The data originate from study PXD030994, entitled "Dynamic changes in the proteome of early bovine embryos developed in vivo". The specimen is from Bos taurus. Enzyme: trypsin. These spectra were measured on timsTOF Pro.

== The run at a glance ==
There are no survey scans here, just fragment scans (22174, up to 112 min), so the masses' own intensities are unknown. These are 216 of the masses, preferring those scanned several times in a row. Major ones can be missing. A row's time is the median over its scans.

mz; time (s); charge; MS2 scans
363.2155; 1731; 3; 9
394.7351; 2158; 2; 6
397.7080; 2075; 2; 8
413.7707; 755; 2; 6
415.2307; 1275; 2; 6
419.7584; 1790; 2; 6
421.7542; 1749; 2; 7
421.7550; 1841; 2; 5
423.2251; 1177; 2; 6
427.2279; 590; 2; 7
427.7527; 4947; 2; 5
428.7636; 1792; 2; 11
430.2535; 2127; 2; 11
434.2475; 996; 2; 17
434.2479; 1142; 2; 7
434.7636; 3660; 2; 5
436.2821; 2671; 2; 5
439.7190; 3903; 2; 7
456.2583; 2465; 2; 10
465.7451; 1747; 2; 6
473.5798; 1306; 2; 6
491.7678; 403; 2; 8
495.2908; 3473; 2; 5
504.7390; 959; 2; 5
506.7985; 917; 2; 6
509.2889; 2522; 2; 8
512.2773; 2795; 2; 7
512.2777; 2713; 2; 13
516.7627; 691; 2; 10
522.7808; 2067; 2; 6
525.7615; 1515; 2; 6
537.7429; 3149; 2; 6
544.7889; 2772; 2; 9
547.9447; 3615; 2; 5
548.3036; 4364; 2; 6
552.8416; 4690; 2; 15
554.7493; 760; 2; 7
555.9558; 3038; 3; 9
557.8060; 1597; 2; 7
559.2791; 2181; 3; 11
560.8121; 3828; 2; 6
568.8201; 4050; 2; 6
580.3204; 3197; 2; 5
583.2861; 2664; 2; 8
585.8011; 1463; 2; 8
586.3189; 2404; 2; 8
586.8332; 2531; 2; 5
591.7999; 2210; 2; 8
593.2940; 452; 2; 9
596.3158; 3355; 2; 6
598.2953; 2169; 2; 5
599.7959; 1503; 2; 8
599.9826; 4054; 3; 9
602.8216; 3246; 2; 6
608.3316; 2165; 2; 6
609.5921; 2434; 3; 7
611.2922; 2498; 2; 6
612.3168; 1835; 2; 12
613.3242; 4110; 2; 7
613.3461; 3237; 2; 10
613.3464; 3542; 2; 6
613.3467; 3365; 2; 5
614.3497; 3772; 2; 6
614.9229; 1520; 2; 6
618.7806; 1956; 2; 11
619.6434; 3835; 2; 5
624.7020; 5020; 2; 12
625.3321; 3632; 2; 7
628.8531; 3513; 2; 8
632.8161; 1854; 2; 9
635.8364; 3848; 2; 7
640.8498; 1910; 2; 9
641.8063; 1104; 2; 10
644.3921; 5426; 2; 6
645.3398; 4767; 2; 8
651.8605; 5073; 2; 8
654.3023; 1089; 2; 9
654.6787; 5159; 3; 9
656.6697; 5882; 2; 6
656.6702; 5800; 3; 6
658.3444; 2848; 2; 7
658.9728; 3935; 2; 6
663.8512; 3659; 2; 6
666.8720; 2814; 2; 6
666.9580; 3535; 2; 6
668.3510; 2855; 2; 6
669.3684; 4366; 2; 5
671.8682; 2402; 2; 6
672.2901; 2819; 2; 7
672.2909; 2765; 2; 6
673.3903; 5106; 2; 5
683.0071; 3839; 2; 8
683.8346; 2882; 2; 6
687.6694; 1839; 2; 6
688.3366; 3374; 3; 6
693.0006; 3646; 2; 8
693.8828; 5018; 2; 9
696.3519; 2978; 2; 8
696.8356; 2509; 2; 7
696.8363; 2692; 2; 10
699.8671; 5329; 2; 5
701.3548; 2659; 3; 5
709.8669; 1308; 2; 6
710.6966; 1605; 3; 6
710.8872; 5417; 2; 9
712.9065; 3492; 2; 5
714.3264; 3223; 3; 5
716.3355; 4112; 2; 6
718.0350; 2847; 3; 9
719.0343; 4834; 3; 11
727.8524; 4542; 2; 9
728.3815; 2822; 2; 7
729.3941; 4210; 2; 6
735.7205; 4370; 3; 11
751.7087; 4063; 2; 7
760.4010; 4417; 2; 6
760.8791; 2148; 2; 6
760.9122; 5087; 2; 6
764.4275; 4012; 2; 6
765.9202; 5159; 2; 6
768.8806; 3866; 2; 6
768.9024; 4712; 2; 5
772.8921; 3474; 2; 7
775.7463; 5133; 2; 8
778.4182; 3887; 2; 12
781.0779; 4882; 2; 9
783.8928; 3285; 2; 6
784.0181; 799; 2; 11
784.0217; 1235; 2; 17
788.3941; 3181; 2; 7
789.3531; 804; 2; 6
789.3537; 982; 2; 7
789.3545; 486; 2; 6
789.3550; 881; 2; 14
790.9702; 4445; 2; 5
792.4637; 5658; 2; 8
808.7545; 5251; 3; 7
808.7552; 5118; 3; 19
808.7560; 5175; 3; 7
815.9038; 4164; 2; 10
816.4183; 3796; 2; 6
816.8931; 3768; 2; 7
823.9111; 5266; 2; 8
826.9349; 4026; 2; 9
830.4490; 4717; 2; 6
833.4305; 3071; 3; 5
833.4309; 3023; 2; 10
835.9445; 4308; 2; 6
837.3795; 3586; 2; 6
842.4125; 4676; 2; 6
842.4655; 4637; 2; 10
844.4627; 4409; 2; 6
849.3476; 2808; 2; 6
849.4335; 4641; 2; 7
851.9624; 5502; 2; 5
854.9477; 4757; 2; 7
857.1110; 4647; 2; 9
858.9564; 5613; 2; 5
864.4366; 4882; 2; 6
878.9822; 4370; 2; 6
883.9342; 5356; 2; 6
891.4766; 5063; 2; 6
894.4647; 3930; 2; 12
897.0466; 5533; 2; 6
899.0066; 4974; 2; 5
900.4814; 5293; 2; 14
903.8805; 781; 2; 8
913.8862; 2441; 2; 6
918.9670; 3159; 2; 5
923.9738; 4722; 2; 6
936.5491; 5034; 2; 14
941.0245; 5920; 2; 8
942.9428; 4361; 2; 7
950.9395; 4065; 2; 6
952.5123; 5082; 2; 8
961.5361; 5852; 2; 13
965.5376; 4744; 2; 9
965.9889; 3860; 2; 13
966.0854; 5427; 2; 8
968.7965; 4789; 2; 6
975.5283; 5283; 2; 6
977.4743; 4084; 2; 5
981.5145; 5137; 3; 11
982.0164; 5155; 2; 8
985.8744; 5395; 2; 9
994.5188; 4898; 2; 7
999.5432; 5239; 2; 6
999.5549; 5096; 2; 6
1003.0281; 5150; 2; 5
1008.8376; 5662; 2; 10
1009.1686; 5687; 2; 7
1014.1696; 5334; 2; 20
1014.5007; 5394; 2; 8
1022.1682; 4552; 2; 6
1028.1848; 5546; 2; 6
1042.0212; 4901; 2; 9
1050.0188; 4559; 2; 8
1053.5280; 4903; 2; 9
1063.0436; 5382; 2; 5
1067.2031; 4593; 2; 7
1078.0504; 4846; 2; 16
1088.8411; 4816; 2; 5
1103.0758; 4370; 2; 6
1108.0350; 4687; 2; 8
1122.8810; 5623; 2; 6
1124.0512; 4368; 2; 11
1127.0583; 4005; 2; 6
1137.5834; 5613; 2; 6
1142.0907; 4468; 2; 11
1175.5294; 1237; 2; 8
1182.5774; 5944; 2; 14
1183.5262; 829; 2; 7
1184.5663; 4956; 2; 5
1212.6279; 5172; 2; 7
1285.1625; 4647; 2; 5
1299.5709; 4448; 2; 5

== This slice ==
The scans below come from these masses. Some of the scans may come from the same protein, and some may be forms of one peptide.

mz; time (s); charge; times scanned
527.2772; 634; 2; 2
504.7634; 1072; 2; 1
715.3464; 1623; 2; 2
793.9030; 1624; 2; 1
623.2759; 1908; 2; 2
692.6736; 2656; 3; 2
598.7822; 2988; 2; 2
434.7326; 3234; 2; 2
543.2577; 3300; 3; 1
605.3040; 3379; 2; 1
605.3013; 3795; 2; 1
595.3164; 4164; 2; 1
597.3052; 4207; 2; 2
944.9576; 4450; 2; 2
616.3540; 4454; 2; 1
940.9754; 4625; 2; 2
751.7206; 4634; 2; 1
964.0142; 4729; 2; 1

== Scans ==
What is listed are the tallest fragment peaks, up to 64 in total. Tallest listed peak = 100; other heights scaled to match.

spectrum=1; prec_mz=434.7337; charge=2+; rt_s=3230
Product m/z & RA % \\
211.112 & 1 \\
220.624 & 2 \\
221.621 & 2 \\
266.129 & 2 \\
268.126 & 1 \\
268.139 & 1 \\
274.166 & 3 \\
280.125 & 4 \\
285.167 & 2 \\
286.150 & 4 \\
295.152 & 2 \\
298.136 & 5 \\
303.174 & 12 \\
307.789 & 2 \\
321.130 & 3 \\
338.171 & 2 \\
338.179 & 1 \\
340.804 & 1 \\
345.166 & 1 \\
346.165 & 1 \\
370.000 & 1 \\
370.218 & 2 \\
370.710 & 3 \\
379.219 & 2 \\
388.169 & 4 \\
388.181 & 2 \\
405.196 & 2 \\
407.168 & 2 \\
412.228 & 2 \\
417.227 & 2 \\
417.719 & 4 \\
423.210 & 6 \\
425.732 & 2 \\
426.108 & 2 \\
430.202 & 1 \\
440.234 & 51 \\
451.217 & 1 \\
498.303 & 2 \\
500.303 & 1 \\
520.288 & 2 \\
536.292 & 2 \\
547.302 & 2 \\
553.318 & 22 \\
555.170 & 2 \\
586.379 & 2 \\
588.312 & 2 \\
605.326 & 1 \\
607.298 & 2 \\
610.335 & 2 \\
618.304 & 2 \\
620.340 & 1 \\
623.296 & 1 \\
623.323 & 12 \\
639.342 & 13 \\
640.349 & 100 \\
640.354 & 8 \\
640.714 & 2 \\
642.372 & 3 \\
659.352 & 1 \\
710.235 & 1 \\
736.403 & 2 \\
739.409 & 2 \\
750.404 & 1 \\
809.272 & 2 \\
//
Peptide call: no reliable match

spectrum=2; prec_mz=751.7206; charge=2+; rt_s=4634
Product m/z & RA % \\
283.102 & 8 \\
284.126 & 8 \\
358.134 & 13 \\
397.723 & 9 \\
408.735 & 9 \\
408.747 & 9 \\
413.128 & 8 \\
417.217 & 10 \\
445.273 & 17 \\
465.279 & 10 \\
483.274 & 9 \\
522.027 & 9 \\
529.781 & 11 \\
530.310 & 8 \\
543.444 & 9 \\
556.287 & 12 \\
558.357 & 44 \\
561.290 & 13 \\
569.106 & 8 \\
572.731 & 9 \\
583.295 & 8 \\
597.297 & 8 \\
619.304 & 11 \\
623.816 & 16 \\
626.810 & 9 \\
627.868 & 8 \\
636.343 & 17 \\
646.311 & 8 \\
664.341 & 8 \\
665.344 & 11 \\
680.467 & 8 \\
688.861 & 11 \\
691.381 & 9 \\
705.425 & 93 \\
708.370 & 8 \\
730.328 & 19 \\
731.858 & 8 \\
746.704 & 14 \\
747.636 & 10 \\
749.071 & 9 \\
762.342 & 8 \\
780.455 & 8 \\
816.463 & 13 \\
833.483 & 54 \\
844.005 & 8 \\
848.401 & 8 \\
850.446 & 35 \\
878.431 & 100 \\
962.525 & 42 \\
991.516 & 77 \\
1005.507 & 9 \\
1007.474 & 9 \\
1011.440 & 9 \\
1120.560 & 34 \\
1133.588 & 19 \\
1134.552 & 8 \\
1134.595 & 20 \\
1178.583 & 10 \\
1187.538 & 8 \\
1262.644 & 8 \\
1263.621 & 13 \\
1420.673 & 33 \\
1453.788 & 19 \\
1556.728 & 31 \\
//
Peptide call: no confident match

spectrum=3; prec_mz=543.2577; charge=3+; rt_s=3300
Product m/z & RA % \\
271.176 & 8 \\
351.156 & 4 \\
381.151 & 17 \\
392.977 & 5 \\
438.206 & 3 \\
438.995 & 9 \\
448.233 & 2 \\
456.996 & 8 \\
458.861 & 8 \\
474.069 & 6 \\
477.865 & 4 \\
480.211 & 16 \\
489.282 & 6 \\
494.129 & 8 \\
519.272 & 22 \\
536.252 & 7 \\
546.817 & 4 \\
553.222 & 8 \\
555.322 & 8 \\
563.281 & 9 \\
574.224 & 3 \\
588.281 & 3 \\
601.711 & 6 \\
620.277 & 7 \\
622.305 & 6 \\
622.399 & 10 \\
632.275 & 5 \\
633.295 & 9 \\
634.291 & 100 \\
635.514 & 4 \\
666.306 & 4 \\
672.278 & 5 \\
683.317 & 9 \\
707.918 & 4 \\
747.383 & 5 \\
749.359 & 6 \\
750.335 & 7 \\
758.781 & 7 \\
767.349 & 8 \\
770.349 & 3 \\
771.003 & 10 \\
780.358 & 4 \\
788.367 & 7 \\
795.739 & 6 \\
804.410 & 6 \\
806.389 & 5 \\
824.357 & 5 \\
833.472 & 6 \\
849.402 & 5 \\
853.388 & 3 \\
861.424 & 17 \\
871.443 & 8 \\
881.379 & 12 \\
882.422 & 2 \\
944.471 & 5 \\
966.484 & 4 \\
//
Peptide call: DQHVWTGGLDAC(+57.02)LR
Estimated confidence: very strong
Peak annotations:
ion	m/z
y3	448.233
y4	519.272
y5	634.291
y6	747.383
y7	804.410
y8	861.424
b3	381.151
b4	480.211
b5	666.306
b6	767.349
b7	824.357
b8	881.379
y2-NH3	271.176
y9-H2O	944.471
b6-NH3	750.335

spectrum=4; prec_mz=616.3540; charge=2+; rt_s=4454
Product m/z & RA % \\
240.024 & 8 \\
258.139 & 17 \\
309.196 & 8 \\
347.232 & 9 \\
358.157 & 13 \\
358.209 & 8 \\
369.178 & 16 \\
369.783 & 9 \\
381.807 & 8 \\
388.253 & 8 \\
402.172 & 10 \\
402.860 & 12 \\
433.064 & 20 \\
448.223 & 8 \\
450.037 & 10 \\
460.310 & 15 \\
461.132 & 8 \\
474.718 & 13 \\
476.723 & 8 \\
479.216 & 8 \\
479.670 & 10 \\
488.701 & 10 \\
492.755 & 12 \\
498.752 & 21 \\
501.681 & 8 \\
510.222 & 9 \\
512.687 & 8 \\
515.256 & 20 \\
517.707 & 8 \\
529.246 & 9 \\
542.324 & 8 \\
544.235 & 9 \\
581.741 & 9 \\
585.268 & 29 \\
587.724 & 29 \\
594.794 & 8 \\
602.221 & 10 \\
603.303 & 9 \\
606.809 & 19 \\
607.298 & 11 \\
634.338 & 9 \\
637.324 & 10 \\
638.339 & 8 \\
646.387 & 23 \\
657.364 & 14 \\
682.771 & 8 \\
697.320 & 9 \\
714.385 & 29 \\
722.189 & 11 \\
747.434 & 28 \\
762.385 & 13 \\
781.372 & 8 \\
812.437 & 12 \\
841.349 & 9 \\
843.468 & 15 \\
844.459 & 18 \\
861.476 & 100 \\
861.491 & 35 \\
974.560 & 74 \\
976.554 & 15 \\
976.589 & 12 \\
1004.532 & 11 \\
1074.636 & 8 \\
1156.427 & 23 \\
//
Peptide call: ASVLNTWISLK
Estimated confidence: very strong
Peak annotations:
ion	m/z
y4	460.310
y5	646.387
y6	747.434
y7	861.476
y8	974.560
y7-H2O	843.468
internal NTW	402.172
internal LNTW	515.256

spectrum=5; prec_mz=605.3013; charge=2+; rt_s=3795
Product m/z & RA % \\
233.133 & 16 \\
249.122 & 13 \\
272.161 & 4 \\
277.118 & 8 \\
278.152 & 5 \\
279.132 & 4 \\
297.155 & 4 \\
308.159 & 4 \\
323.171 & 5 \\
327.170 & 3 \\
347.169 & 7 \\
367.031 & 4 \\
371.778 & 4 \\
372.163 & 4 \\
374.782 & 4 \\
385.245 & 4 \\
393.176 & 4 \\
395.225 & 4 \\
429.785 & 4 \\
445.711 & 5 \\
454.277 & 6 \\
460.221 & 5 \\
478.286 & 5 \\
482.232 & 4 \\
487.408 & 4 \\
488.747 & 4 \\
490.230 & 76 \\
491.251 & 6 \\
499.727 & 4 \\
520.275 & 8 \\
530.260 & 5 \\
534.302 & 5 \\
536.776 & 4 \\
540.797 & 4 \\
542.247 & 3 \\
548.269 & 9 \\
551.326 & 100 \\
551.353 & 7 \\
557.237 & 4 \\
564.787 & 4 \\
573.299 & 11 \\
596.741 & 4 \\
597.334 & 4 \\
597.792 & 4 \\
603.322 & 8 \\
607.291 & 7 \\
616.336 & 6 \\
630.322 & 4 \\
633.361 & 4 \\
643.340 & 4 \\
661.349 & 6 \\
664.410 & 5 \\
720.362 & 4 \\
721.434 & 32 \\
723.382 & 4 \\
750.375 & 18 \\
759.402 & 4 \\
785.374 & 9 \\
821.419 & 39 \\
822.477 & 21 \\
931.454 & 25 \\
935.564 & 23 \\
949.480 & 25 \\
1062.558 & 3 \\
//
Peptide call: M(+15.99)LQAFLPDMK
Estimated confidence: very strong
Peak annotations:
ion	m/z
y2	278.152
y3	393.176
y4	490.230
y5	603.322
y6	750.375
y7	821.419
y8	949.480
y9	1062.558
b4	460.221
b5	607.291
b6	720.362
y8-H2O	931.454
b3-NH3	372.163
a2	233.133
parent-CH4SO^2+	573.299
internal QAF	347.169

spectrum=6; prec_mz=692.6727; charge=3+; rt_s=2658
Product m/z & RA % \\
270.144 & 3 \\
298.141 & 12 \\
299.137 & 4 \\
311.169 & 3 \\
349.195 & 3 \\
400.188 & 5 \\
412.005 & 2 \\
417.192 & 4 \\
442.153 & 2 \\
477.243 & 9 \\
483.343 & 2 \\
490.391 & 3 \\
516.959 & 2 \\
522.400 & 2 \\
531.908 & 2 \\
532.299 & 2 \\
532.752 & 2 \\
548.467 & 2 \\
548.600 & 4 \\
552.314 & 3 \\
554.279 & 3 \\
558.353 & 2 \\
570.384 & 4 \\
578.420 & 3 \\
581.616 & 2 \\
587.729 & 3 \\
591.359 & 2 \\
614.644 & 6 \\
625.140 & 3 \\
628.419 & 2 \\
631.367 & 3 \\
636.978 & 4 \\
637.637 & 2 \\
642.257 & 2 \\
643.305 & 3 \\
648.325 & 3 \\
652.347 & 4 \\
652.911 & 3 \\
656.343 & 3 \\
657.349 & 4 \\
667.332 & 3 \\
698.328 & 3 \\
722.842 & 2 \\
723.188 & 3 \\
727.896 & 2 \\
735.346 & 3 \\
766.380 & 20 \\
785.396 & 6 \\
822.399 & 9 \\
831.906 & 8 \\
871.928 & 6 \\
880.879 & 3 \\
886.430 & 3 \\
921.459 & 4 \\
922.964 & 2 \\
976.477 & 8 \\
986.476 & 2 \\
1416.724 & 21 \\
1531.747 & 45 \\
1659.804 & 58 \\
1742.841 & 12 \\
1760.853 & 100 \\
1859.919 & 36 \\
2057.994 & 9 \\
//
Peptide call: DTVTQDNGIRPSSLDQMAK
Estimated confidence: strong
Peak annotations:
ion	m/z
y3	349.195
y4	477.243
y9	976.477
y13	1416.724
y14	1531.747
y14^2+	766.380
y15	1659.804
y16	1760.853
y17	1859.919
b4	417.192
y16-H2O	1742.841
y16-H2O^2+	871.928
y17-H2O^2+	921.459
b3-H2O	298.141

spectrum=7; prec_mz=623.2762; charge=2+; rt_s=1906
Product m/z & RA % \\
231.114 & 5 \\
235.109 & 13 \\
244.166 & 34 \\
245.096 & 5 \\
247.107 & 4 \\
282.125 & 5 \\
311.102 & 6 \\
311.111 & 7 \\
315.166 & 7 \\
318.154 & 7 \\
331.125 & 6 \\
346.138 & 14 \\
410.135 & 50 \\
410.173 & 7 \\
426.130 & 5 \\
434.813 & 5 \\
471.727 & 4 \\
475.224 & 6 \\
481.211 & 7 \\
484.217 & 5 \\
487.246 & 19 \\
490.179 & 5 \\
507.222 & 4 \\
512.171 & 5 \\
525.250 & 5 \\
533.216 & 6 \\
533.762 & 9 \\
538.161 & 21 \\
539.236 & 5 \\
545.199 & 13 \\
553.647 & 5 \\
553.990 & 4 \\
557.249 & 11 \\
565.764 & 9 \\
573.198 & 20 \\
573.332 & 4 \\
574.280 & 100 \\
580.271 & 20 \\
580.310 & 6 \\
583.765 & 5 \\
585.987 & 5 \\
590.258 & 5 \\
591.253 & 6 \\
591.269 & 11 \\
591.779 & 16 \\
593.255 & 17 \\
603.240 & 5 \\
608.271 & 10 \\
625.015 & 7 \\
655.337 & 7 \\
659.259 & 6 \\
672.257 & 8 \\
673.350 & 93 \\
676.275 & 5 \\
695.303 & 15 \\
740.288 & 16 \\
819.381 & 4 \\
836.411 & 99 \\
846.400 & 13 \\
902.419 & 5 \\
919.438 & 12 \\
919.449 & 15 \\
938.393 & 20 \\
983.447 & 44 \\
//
Peptide call: DFM(+15.99)YVSQDPK
Estimated confidence: very strong
Peak annotations:
ion	m/z
y2	244.166
y4	487.246
y5	574.280
y6	673.350
y7	836.411
y8	983.447
y9^2+	565.764
b3	410.135
b4	573.198
b5	672.257
y5-NH3	557.249
y6-H2O	655.337
y7-NH3	819.381
y8-CH4SO	919.449
y9-CH4SO^2+	533.762
b2-H2O	245.096
b3-CH4SO	346.138
b5-CH4SO	608.271
b6-CH4SO	695.303
a2	235.109
a4	545.199
internal VSQ	315.166
internal SQD	331.125
internal M(+15.99)YV	410.173

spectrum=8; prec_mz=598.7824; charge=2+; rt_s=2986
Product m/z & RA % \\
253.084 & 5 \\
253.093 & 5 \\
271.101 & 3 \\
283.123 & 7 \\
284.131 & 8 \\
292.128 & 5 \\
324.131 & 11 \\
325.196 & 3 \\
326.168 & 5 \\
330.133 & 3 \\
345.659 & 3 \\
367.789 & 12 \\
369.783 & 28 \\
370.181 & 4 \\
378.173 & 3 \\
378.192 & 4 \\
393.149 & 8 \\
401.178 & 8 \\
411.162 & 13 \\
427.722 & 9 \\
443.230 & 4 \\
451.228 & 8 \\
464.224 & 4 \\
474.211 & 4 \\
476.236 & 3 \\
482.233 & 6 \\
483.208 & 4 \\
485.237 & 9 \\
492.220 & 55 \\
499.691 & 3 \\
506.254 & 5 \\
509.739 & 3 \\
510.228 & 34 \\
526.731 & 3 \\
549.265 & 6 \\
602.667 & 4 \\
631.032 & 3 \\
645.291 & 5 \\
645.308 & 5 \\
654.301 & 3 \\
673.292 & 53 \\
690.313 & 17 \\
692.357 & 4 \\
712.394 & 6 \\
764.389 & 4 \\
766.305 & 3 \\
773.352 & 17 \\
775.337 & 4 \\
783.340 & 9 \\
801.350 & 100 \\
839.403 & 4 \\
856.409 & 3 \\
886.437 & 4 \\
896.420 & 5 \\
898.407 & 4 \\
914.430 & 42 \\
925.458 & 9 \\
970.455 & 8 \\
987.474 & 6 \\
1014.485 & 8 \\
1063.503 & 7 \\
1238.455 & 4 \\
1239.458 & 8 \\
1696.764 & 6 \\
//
Peptide call: DHASVYQLTY
Estimated confidence: very strong
Peak annotations:
ion	m/z
y2	283.123
b2	253.093
b3	324.131
b4	411.162
b5	510.228
b6	673.292
b7	801.350
b7^2+	401.178
b8	914.430
y4-H2O	506.254
y7-NH3	856.409
y9-H2O	1063.503
b4-H2O	393.149
b5-H2O	492.220
b7-H2O	783.340
b8-H2O	896.420
a5	482.233
a7	773.352
a8	886.437
internal YQ	292.128

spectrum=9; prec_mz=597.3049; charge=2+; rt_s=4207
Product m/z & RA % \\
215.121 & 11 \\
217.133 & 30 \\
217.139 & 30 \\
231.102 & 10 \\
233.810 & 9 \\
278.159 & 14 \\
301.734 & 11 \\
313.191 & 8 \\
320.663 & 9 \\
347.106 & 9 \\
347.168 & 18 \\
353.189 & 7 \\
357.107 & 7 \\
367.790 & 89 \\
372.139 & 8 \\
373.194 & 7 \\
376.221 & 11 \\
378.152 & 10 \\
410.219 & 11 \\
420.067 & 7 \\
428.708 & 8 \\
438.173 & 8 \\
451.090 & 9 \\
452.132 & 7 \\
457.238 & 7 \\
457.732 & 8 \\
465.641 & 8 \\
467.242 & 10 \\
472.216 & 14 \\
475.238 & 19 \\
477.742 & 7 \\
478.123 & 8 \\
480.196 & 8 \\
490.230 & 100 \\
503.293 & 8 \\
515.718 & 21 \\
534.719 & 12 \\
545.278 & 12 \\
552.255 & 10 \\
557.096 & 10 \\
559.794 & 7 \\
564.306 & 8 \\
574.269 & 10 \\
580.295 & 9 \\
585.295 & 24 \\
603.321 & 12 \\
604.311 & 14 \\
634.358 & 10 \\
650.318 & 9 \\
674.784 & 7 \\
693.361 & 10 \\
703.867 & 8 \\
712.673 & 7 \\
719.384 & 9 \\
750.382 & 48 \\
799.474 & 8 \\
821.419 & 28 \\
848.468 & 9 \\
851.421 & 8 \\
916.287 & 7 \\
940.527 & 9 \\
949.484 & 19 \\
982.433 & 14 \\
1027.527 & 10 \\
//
Relative to scan 5, the neutral mass is about 15.99 Da lighter. Recurring here: that scan's y4, y5, y6, y7 and y8.
Peptide call: MLQAFLPDMK
Estimated confidence: very strong
Peak annotations:
ion	m/z
y4	490.230
y5	603.321
y6	750.382
y7	821.419
y8	949.484
y8^2+	475.238
b3	373.194
y4-H2O	472.216
y5-H2O	585.295
b5-NH3	574.269
a2	217.139
internal QAF	347.168

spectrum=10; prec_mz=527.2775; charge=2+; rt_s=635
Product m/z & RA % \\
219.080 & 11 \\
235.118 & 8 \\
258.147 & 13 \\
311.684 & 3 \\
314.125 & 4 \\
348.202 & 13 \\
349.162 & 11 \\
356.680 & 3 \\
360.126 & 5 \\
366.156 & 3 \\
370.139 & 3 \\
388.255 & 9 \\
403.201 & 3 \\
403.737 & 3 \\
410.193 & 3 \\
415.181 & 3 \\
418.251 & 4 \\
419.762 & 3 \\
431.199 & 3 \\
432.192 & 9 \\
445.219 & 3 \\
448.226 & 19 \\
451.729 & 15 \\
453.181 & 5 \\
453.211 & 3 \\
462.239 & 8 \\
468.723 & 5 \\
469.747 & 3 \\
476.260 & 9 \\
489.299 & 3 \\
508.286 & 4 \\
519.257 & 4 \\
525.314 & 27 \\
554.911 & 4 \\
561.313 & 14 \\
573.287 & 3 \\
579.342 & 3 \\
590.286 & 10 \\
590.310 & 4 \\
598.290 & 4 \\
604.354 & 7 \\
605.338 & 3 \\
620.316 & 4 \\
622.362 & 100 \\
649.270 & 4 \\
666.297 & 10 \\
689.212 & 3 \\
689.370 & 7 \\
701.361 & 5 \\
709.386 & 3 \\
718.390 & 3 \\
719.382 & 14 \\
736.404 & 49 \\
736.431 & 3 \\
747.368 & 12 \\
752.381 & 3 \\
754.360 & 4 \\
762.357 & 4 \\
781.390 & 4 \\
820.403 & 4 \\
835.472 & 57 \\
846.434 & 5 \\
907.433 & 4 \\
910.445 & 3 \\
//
Peptide call: SMVNPHIQK
Estimated confidence: very strong
Peak annotations:
ion	m/z
y3	388.255
y4	525.314
y5	622.362
y5^2+	311.684
y6	736.404
y7	835.472
y7^2+	418.251
b2	219.080
b4	432.192
b6	666.297
b8	907.433
y2-NH3	258.147
y4-NH3	508.286
y5-NH3	605.338
y6-NH3	719.382
b6-NH3	649.270
b7-NH3	762.357
b8-H2O^2+	445.219
internal PH	235.118
internal PHI	348.202
internal NPH	349.162
internal VNPH	448.226
internal NPHI	462.239
internal PHIQ	476.260

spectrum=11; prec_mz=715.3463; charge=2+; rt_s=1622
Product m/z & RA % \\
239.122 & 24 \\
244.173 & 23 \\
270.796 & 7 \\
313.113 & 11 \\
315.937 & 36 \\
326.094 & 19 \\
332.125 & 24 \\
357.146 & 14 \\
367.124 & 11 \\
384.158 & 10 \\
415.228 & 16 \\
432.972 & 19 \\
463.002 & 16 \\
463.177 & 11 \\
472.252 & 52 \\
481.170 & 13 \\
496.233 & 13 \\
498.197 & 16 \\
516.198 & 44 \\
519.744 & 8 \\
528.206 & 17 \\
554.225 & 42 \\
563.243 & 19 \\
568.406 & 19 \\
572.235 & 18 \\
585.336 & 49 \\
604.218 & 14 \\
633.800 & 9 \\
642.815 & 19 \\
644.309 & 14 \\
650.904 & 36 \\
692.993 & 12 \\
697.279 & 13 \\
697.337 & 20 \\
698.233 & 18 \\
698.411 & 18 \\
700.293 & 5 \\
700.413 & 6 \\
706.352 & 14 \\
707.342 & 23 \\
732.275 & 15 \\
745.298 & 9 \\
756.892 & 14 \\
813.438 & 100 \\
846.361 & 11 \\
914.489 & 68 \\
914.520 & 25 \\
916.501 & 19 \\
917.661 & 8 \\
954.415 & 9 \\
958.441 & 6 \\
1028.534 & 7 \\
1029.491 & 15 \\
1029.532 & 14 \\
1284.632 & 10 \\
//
Peptide call: GASDANTDLIGGNPK
Estimated confidence: very strong
Peak annotations:
ion	m/z
y4	415.228
y5	472.252
y6	585.336
y7	698.411
y8	813.438
y9	914.489
y10	1028.534
b6	516.198
b8	732.275
b10	958.441
y13-NH3	1284.632
y13-NH3^2+	642.815
b4-H2O	313.113
b5-H2O	384.158
b6-H2O	498.197
parent-H2O^2+	706.352

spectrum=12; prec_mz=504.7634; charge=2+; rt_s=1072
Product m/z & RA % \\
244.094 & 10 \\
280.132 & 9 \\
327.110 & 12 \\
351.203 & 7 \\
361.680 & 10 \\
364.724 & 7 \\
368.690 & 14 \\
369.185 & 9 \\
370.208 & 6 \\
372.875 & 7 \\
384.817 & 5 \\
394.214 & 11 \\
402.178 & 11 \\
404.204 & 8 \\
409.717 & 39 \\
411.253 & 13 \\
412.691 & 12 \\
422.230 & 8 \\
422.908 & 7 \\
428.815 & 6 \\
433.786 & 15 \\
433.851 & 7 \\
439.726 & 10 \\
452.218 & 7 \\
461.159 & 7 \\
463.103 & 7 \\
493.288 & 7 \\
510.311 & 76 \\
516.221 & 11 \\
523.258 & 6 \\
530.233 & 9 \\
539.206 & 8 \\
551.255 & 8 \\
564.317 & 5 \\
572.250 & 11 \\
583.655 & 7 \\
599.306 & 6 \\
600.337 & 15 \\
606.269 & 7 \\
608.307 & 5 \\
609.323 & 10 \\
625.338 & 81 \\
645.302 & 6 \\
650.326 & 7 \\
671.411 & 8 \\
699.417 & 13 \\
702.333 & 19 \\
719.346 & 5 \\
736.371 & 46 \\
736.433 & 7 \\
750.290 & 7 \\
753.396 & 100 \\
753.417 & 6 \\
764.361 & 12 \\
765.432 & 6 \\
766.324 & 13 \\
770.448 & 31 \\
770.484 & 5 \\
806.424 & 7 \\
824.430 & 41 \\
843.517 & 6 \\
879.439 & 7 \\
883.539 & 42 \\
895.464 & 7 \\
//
Peptide call: (+42.01)-AAAQDVHVR
Estimated confidence: very strong
Peak annotations:
ion	m/z
y4	510.311
y5	625.338
y6	753.396
y7	824.430
y8	895.464
y3-NH3	394.214
y4-NH3	493.288
y5-NH3	608.307
y6-NH3	736.371
y6-NH3^2+	368.690
y7-H2O	806.424
y7-NH3^2+	404.204
y8-NH3^2+	439.726

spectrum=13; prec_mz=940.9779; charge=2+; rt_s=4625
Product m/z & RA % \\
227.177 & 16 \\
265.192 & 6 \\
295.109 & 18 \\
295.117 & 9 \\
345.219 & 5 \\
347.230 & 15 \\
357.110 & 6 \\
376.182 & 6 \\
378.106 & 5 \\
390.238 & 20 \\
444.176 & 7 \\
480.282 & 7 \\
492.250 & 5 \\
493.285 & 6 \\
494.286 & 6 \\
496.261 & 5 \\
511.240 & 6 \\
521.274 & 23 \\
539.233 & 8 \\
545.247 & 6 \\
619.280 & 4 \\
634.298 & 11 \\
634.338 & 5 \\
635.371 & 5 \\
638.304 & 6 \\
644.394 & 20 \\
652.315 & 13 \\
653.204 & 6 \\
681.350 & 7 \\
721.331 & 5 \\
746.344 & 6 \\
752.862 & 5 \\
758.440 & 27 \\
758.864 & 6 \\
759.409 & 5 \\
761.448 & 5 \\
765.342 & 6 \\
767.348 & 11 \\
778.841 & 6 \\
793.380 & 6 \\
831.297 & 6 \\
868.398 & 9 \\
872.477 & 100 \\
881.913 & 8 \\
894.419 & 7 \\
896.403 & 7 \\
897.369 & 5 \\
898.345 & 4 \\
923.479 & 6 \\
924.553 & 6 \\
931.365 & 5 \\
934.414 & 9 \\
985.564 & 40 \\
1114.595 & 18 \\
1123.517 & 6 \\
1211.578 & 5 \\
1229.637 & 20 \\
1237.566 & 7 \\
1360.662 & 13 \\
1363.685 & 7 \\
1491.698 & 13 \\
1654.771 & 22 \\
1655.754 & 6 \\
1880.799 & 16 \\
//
Peptide call: ILYMMDEINNPSLTVK
Estimated confidence: very strong
Peak annotations:
ion	m/z
y3	347.230
y6	644.394
y7	758.440
y8	872.477
y9	985.564
y9^2+	493.285
y10	1114.595
y11	1229.637
y12	1360.662
y13	1491.698
y14	1654.771
b2	227.177
b3	390.238
b4	521.274
b5	652.315
b6	767.348
b7	896.403
b9	1123.517
b10	1237.566
b5-H2O	634.298
internal YM	295.109
internal LYMM	539.233

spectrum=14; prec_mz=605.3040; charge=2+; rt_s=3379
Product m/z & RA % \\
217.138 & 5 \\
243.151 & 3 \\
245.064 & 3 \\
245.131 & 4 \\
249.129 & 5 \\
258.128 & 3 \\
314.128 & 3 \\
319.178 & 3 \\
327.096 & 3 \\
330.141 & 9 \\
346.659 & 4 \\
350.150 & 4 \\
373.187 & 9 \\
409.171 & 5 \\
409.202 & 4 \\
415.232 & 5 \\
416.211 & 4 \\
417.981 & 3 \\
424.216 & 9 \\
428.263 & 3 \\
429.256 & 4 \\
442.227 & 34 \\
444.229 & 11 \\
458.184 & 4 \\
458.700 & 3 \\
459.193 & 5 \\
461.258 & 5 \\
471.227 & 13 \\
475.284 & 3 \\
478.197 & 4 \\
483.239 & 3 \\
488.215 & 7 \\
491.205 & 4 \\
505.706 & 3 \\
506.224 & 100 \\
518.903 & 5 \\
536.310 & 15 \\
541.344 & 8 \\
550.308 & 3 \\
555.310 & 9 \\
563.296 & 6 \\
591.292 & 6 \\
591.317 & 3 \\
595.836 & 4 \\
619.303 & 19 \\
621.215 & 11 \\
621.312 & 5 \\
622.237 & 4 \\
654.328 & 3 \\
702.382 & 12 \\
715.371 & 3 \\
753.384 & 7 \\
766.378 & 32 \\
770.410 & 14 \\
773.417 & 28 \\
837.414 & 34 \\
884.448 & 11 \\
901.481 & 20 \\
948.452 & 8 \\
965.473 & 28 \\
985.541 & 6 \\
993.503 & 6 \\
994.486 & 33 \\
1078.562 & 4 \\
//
Against scan 9, the neutral mass is about 16.00 Da heavier. Recurring here: scan 9's b3. Shifted by that mass, divided by the ion's charge: that scan's y4 to 506.224, y6 to 766.378, y7 to 837.414, y8 to 965.473, y8^2+ to 483.239.
Peptide call: MLQAFLPDM(+15.99)K
Estimated confidence: very strong
Peak annotations:
ion	m/z
y3	409.171
y4	506.224
y5	619.303
y6	766.378
y7	837.414
y8	965.473
y8^2+	483.239
y9	1078.562
b2	245.131
b3	373.187
b4	444.229
b5	591.292
y4-CH4SO	442.227
y4-H2O	488.215
y5-CH4SO	555.310
y6-CH4SO	702.382
y7-CH4SO	773.417
y8-NH3	948.452
a2	217.138
a5	563.296

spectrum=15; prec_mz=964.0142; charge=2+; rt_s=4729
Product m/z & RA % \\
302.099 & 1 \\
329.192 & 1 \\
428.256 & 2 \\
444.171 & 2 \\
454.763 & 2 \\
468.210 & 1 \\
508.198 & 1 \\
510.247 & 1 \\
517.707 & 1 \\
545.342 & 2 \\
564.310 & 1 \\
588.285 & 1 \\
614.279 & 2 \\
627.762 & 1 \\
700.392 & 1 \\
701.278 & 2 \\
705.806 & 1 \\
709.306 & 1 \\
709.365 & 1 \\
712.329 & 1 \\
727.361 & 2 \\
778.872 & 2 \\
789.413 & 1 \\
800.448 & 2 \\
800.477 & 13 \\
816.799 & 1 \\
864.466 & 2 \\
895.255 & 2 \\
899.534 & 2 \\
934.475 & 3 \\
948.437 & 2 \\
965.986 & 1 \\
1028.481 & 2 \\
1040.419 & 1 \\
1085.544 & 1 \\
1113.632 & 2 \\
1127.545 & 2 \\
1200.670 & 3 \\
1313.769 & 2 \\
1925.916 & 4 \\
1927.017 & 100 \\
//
Peptide call: AQDEGLLSDVVPFKVPGR
Estimated confidence: very strong
Peak annotations:
ion	m/z
y3	329.192
y4	428.256
y7	800.477
y8	899.534
y10	1113.632
y11	1200.670
y12	1313.769
y16^2+	864.466
b4	444.171
b6	614.279
b7	727.361
b10	1028.481
b11	1127.545
b7-H2O	709.365
parent	1927.017
internal DEG	302.099

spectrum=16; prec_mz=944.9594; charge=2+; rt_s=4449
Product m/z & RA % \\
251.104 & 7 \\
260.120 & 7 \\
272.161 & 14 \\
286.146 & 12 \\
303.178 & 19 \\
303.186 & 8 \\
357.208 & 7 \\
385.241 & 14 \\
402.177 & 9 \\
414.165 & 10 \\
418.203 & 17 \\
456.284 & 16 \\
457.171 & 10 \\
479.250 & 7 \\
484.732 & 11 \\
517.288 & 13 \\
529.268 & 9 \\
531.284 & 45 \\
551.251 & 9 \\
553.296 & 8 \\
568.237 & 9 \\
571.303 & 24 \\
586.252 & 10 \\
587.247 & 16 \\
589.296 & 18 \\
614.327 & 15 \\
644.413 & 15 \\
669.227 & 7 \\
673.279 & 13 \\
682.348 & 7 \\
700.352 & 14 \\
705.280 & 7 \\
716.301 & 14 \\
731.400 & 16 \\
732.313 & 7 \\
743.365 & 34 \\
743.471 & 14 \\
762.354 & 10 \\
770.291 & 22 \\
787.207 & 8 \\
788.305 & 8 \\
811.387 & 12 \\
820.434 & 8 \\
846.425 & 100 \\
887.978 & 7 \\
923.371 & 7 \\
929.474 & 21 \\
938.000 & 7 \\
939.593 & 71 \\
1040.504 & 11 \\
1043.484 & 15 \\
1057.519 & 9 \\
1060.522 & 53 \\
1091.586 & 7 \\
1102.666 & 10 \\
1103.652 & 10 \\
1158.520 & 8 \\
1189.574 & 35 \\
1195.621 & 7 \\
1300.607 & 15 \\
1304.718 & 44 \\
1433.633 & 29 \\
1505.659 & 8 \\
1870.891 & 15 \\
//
Peptide call: ASLLADEEDVDTVLDQR
Estimated confidence: very strong
Peak annotations:
ion	m/z
y2	303.178
y3	418.203
y4	531.284
y6	731.400
y7	846.425
y9	1060.522
y10	1189.574
y12	1433.633
b3	272.161
b4	385.241
b5	456.284
b6	571.303
b7	700.352
b10	1043.484
b11	1158.520
y2-NH3	286.146
y11-H2O	1300.607
b6-H2O	553.296
b7-H2O	682.348
b8-H2O	811.387

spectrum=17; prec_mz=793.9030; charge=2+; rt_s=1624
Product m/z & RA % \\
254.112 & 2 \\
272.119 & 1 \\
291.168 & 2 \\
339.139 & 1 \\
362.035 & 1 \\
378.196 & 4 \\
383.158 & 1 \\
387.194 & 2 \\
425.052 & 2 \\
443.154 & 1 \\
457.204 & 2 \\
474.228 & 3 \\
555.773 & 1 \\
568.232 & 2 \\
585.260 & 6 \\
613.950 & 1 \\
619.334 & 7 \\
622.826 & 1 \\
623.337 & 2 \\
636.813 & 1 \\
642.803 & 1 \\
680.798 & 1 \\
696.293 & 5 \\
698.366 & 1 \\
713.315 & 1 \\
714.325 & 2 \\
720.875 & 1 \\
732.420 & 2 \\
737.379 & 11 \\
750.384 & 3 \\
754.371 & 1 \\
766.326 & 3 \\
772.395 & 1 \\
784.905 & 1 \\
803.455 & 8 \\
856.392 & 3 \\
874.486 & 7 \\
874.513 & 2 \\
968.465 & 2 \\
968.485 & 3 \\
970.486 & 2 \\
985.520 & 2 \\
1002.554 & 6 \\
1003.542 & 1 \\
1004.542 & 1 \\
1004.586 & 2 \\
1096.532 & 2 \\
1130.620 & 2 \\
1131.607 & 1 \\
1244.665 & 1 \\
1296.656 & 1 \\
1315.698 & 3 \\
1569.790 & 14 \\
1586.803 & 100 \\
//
Peptide call: SPSANQQAAIQLSSGK
Estimated confidence: very strong
Peak annotations:
ion	m/z
y3	291.168
y4	378.196
y6	619.334
y7	732.420
y8	803.455
y9	874.486
y10	1002.554
y11	1130.620
y12	1244.665
y12^2+	622.826
y13	1315.698
y15^2+	750.384
b3	272.119
b5	457.204
b6	585.260
b7	713.315
b10	968.485
b11	1096.532
b13	1296.656
y10-NH3	985.520
b3-H2O	254.112
b6-NH3	568.232
b7-NH3	696.293
parent-H2O^2+	784.905
parent	1586.803

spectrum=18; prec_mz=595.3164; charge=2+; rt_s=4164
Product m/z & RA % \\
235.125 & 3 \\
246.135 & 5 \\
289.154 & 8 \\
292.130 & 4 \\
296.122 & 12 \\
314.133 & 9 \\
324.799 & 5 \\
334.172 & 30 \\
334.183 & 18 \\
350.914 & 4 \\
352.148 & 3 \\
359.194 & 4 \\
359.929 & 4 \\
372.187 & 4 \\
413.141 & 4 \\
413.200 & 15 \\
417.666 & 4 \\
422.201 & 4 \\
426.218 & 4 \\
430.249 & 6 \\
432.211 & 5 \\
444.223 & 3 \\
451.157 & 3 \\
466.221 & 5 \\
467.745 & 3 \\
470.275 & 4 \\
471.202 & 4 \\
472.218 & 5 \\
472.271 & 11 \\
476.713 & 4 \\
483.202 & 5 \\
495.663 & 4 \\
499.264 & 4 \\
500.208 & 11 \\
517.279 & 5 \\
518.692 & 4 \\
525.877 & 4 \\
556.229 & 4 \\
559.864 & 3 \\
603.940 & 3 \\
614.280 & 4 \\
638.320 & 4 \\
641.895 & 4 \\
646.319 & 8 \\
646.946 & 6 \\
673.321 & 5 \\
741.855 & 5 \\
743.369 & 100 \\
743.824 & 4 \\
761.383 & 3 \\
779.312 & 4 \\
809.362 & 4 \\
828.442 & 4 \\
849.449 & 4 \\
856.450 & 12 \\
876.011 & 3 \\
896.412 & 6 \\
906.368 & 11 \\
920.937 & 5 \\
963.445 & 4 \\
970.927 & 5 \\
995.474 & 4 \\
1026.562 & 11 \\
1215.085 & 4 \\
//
Peptide call: YGLLPESWPK
Estimated confidence: very strong
Peak annotations:
ion	m/z
y3	430.249
y4	517.279
y5	646.319
y6	743.369
y6^2+	372.187
y7	856.450
y9	1026.562
b3	334.172
y4-H2O	499.264
internal PES-H2O	296.122
internal PES	314.133

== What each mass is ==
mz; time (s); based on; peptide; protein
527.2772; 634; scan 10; SMVNPHIQK; CISD1
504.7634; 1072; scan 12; (+42.01)-AAAQDVHVR; BNIP1
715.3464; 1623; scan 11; GASDANTDLIGGNPK; SLC16A1
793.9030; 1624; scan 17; SPSANQQAAIQLSSGK; KHDC3L
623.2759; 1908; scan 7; DFM(+15.99)YVSQDPK; HADHB
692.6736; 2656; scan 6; DTVTQDNGIRPSSLDQMAK; HADHB
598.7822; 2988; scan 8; DHASVYQLTY; TLE6
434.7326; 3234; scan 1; unlabelled; -
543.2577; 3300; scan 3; DQHVWTGGLDAC(+57.02)LR; TLE6
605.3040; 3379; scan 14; MLQAFLPDM(+15.99)K; HSD17B1
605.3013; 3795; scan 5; M(+15.99)LQAFLPDMK; HSD17B1
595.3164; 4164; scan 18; YGLLPESWPK; ZBTB10
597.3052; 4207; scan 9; MLQAFLPDMK; HSD17B1
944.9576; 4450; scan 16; ASLLADEEDVDTVLDQR; NUP98
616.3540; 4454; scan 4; ASVLNTWISLK; PAICS
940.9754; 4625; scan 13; ILYMMDEINNPSLTVK; MT-CO2
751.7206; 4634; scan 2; unlabelled; -
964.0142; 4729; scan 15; AQDEGLLSDVVPFKVPGR; HADHB

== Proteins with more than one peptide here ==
- Scans 3 and 8: 2 peptides of Transducin-like enhancer protein 6 (TLE6, A0AAA9ST08). These scans cover residues 463-476 and 595-604 of its 604 residues.
- Scans 6, 7 and 15: 3 peptides of Trifunctional enzyme subunit beta, mitochondrial (HADHB, O46629). These scans cover residues 256-292 and 340-349 of its 475 residues.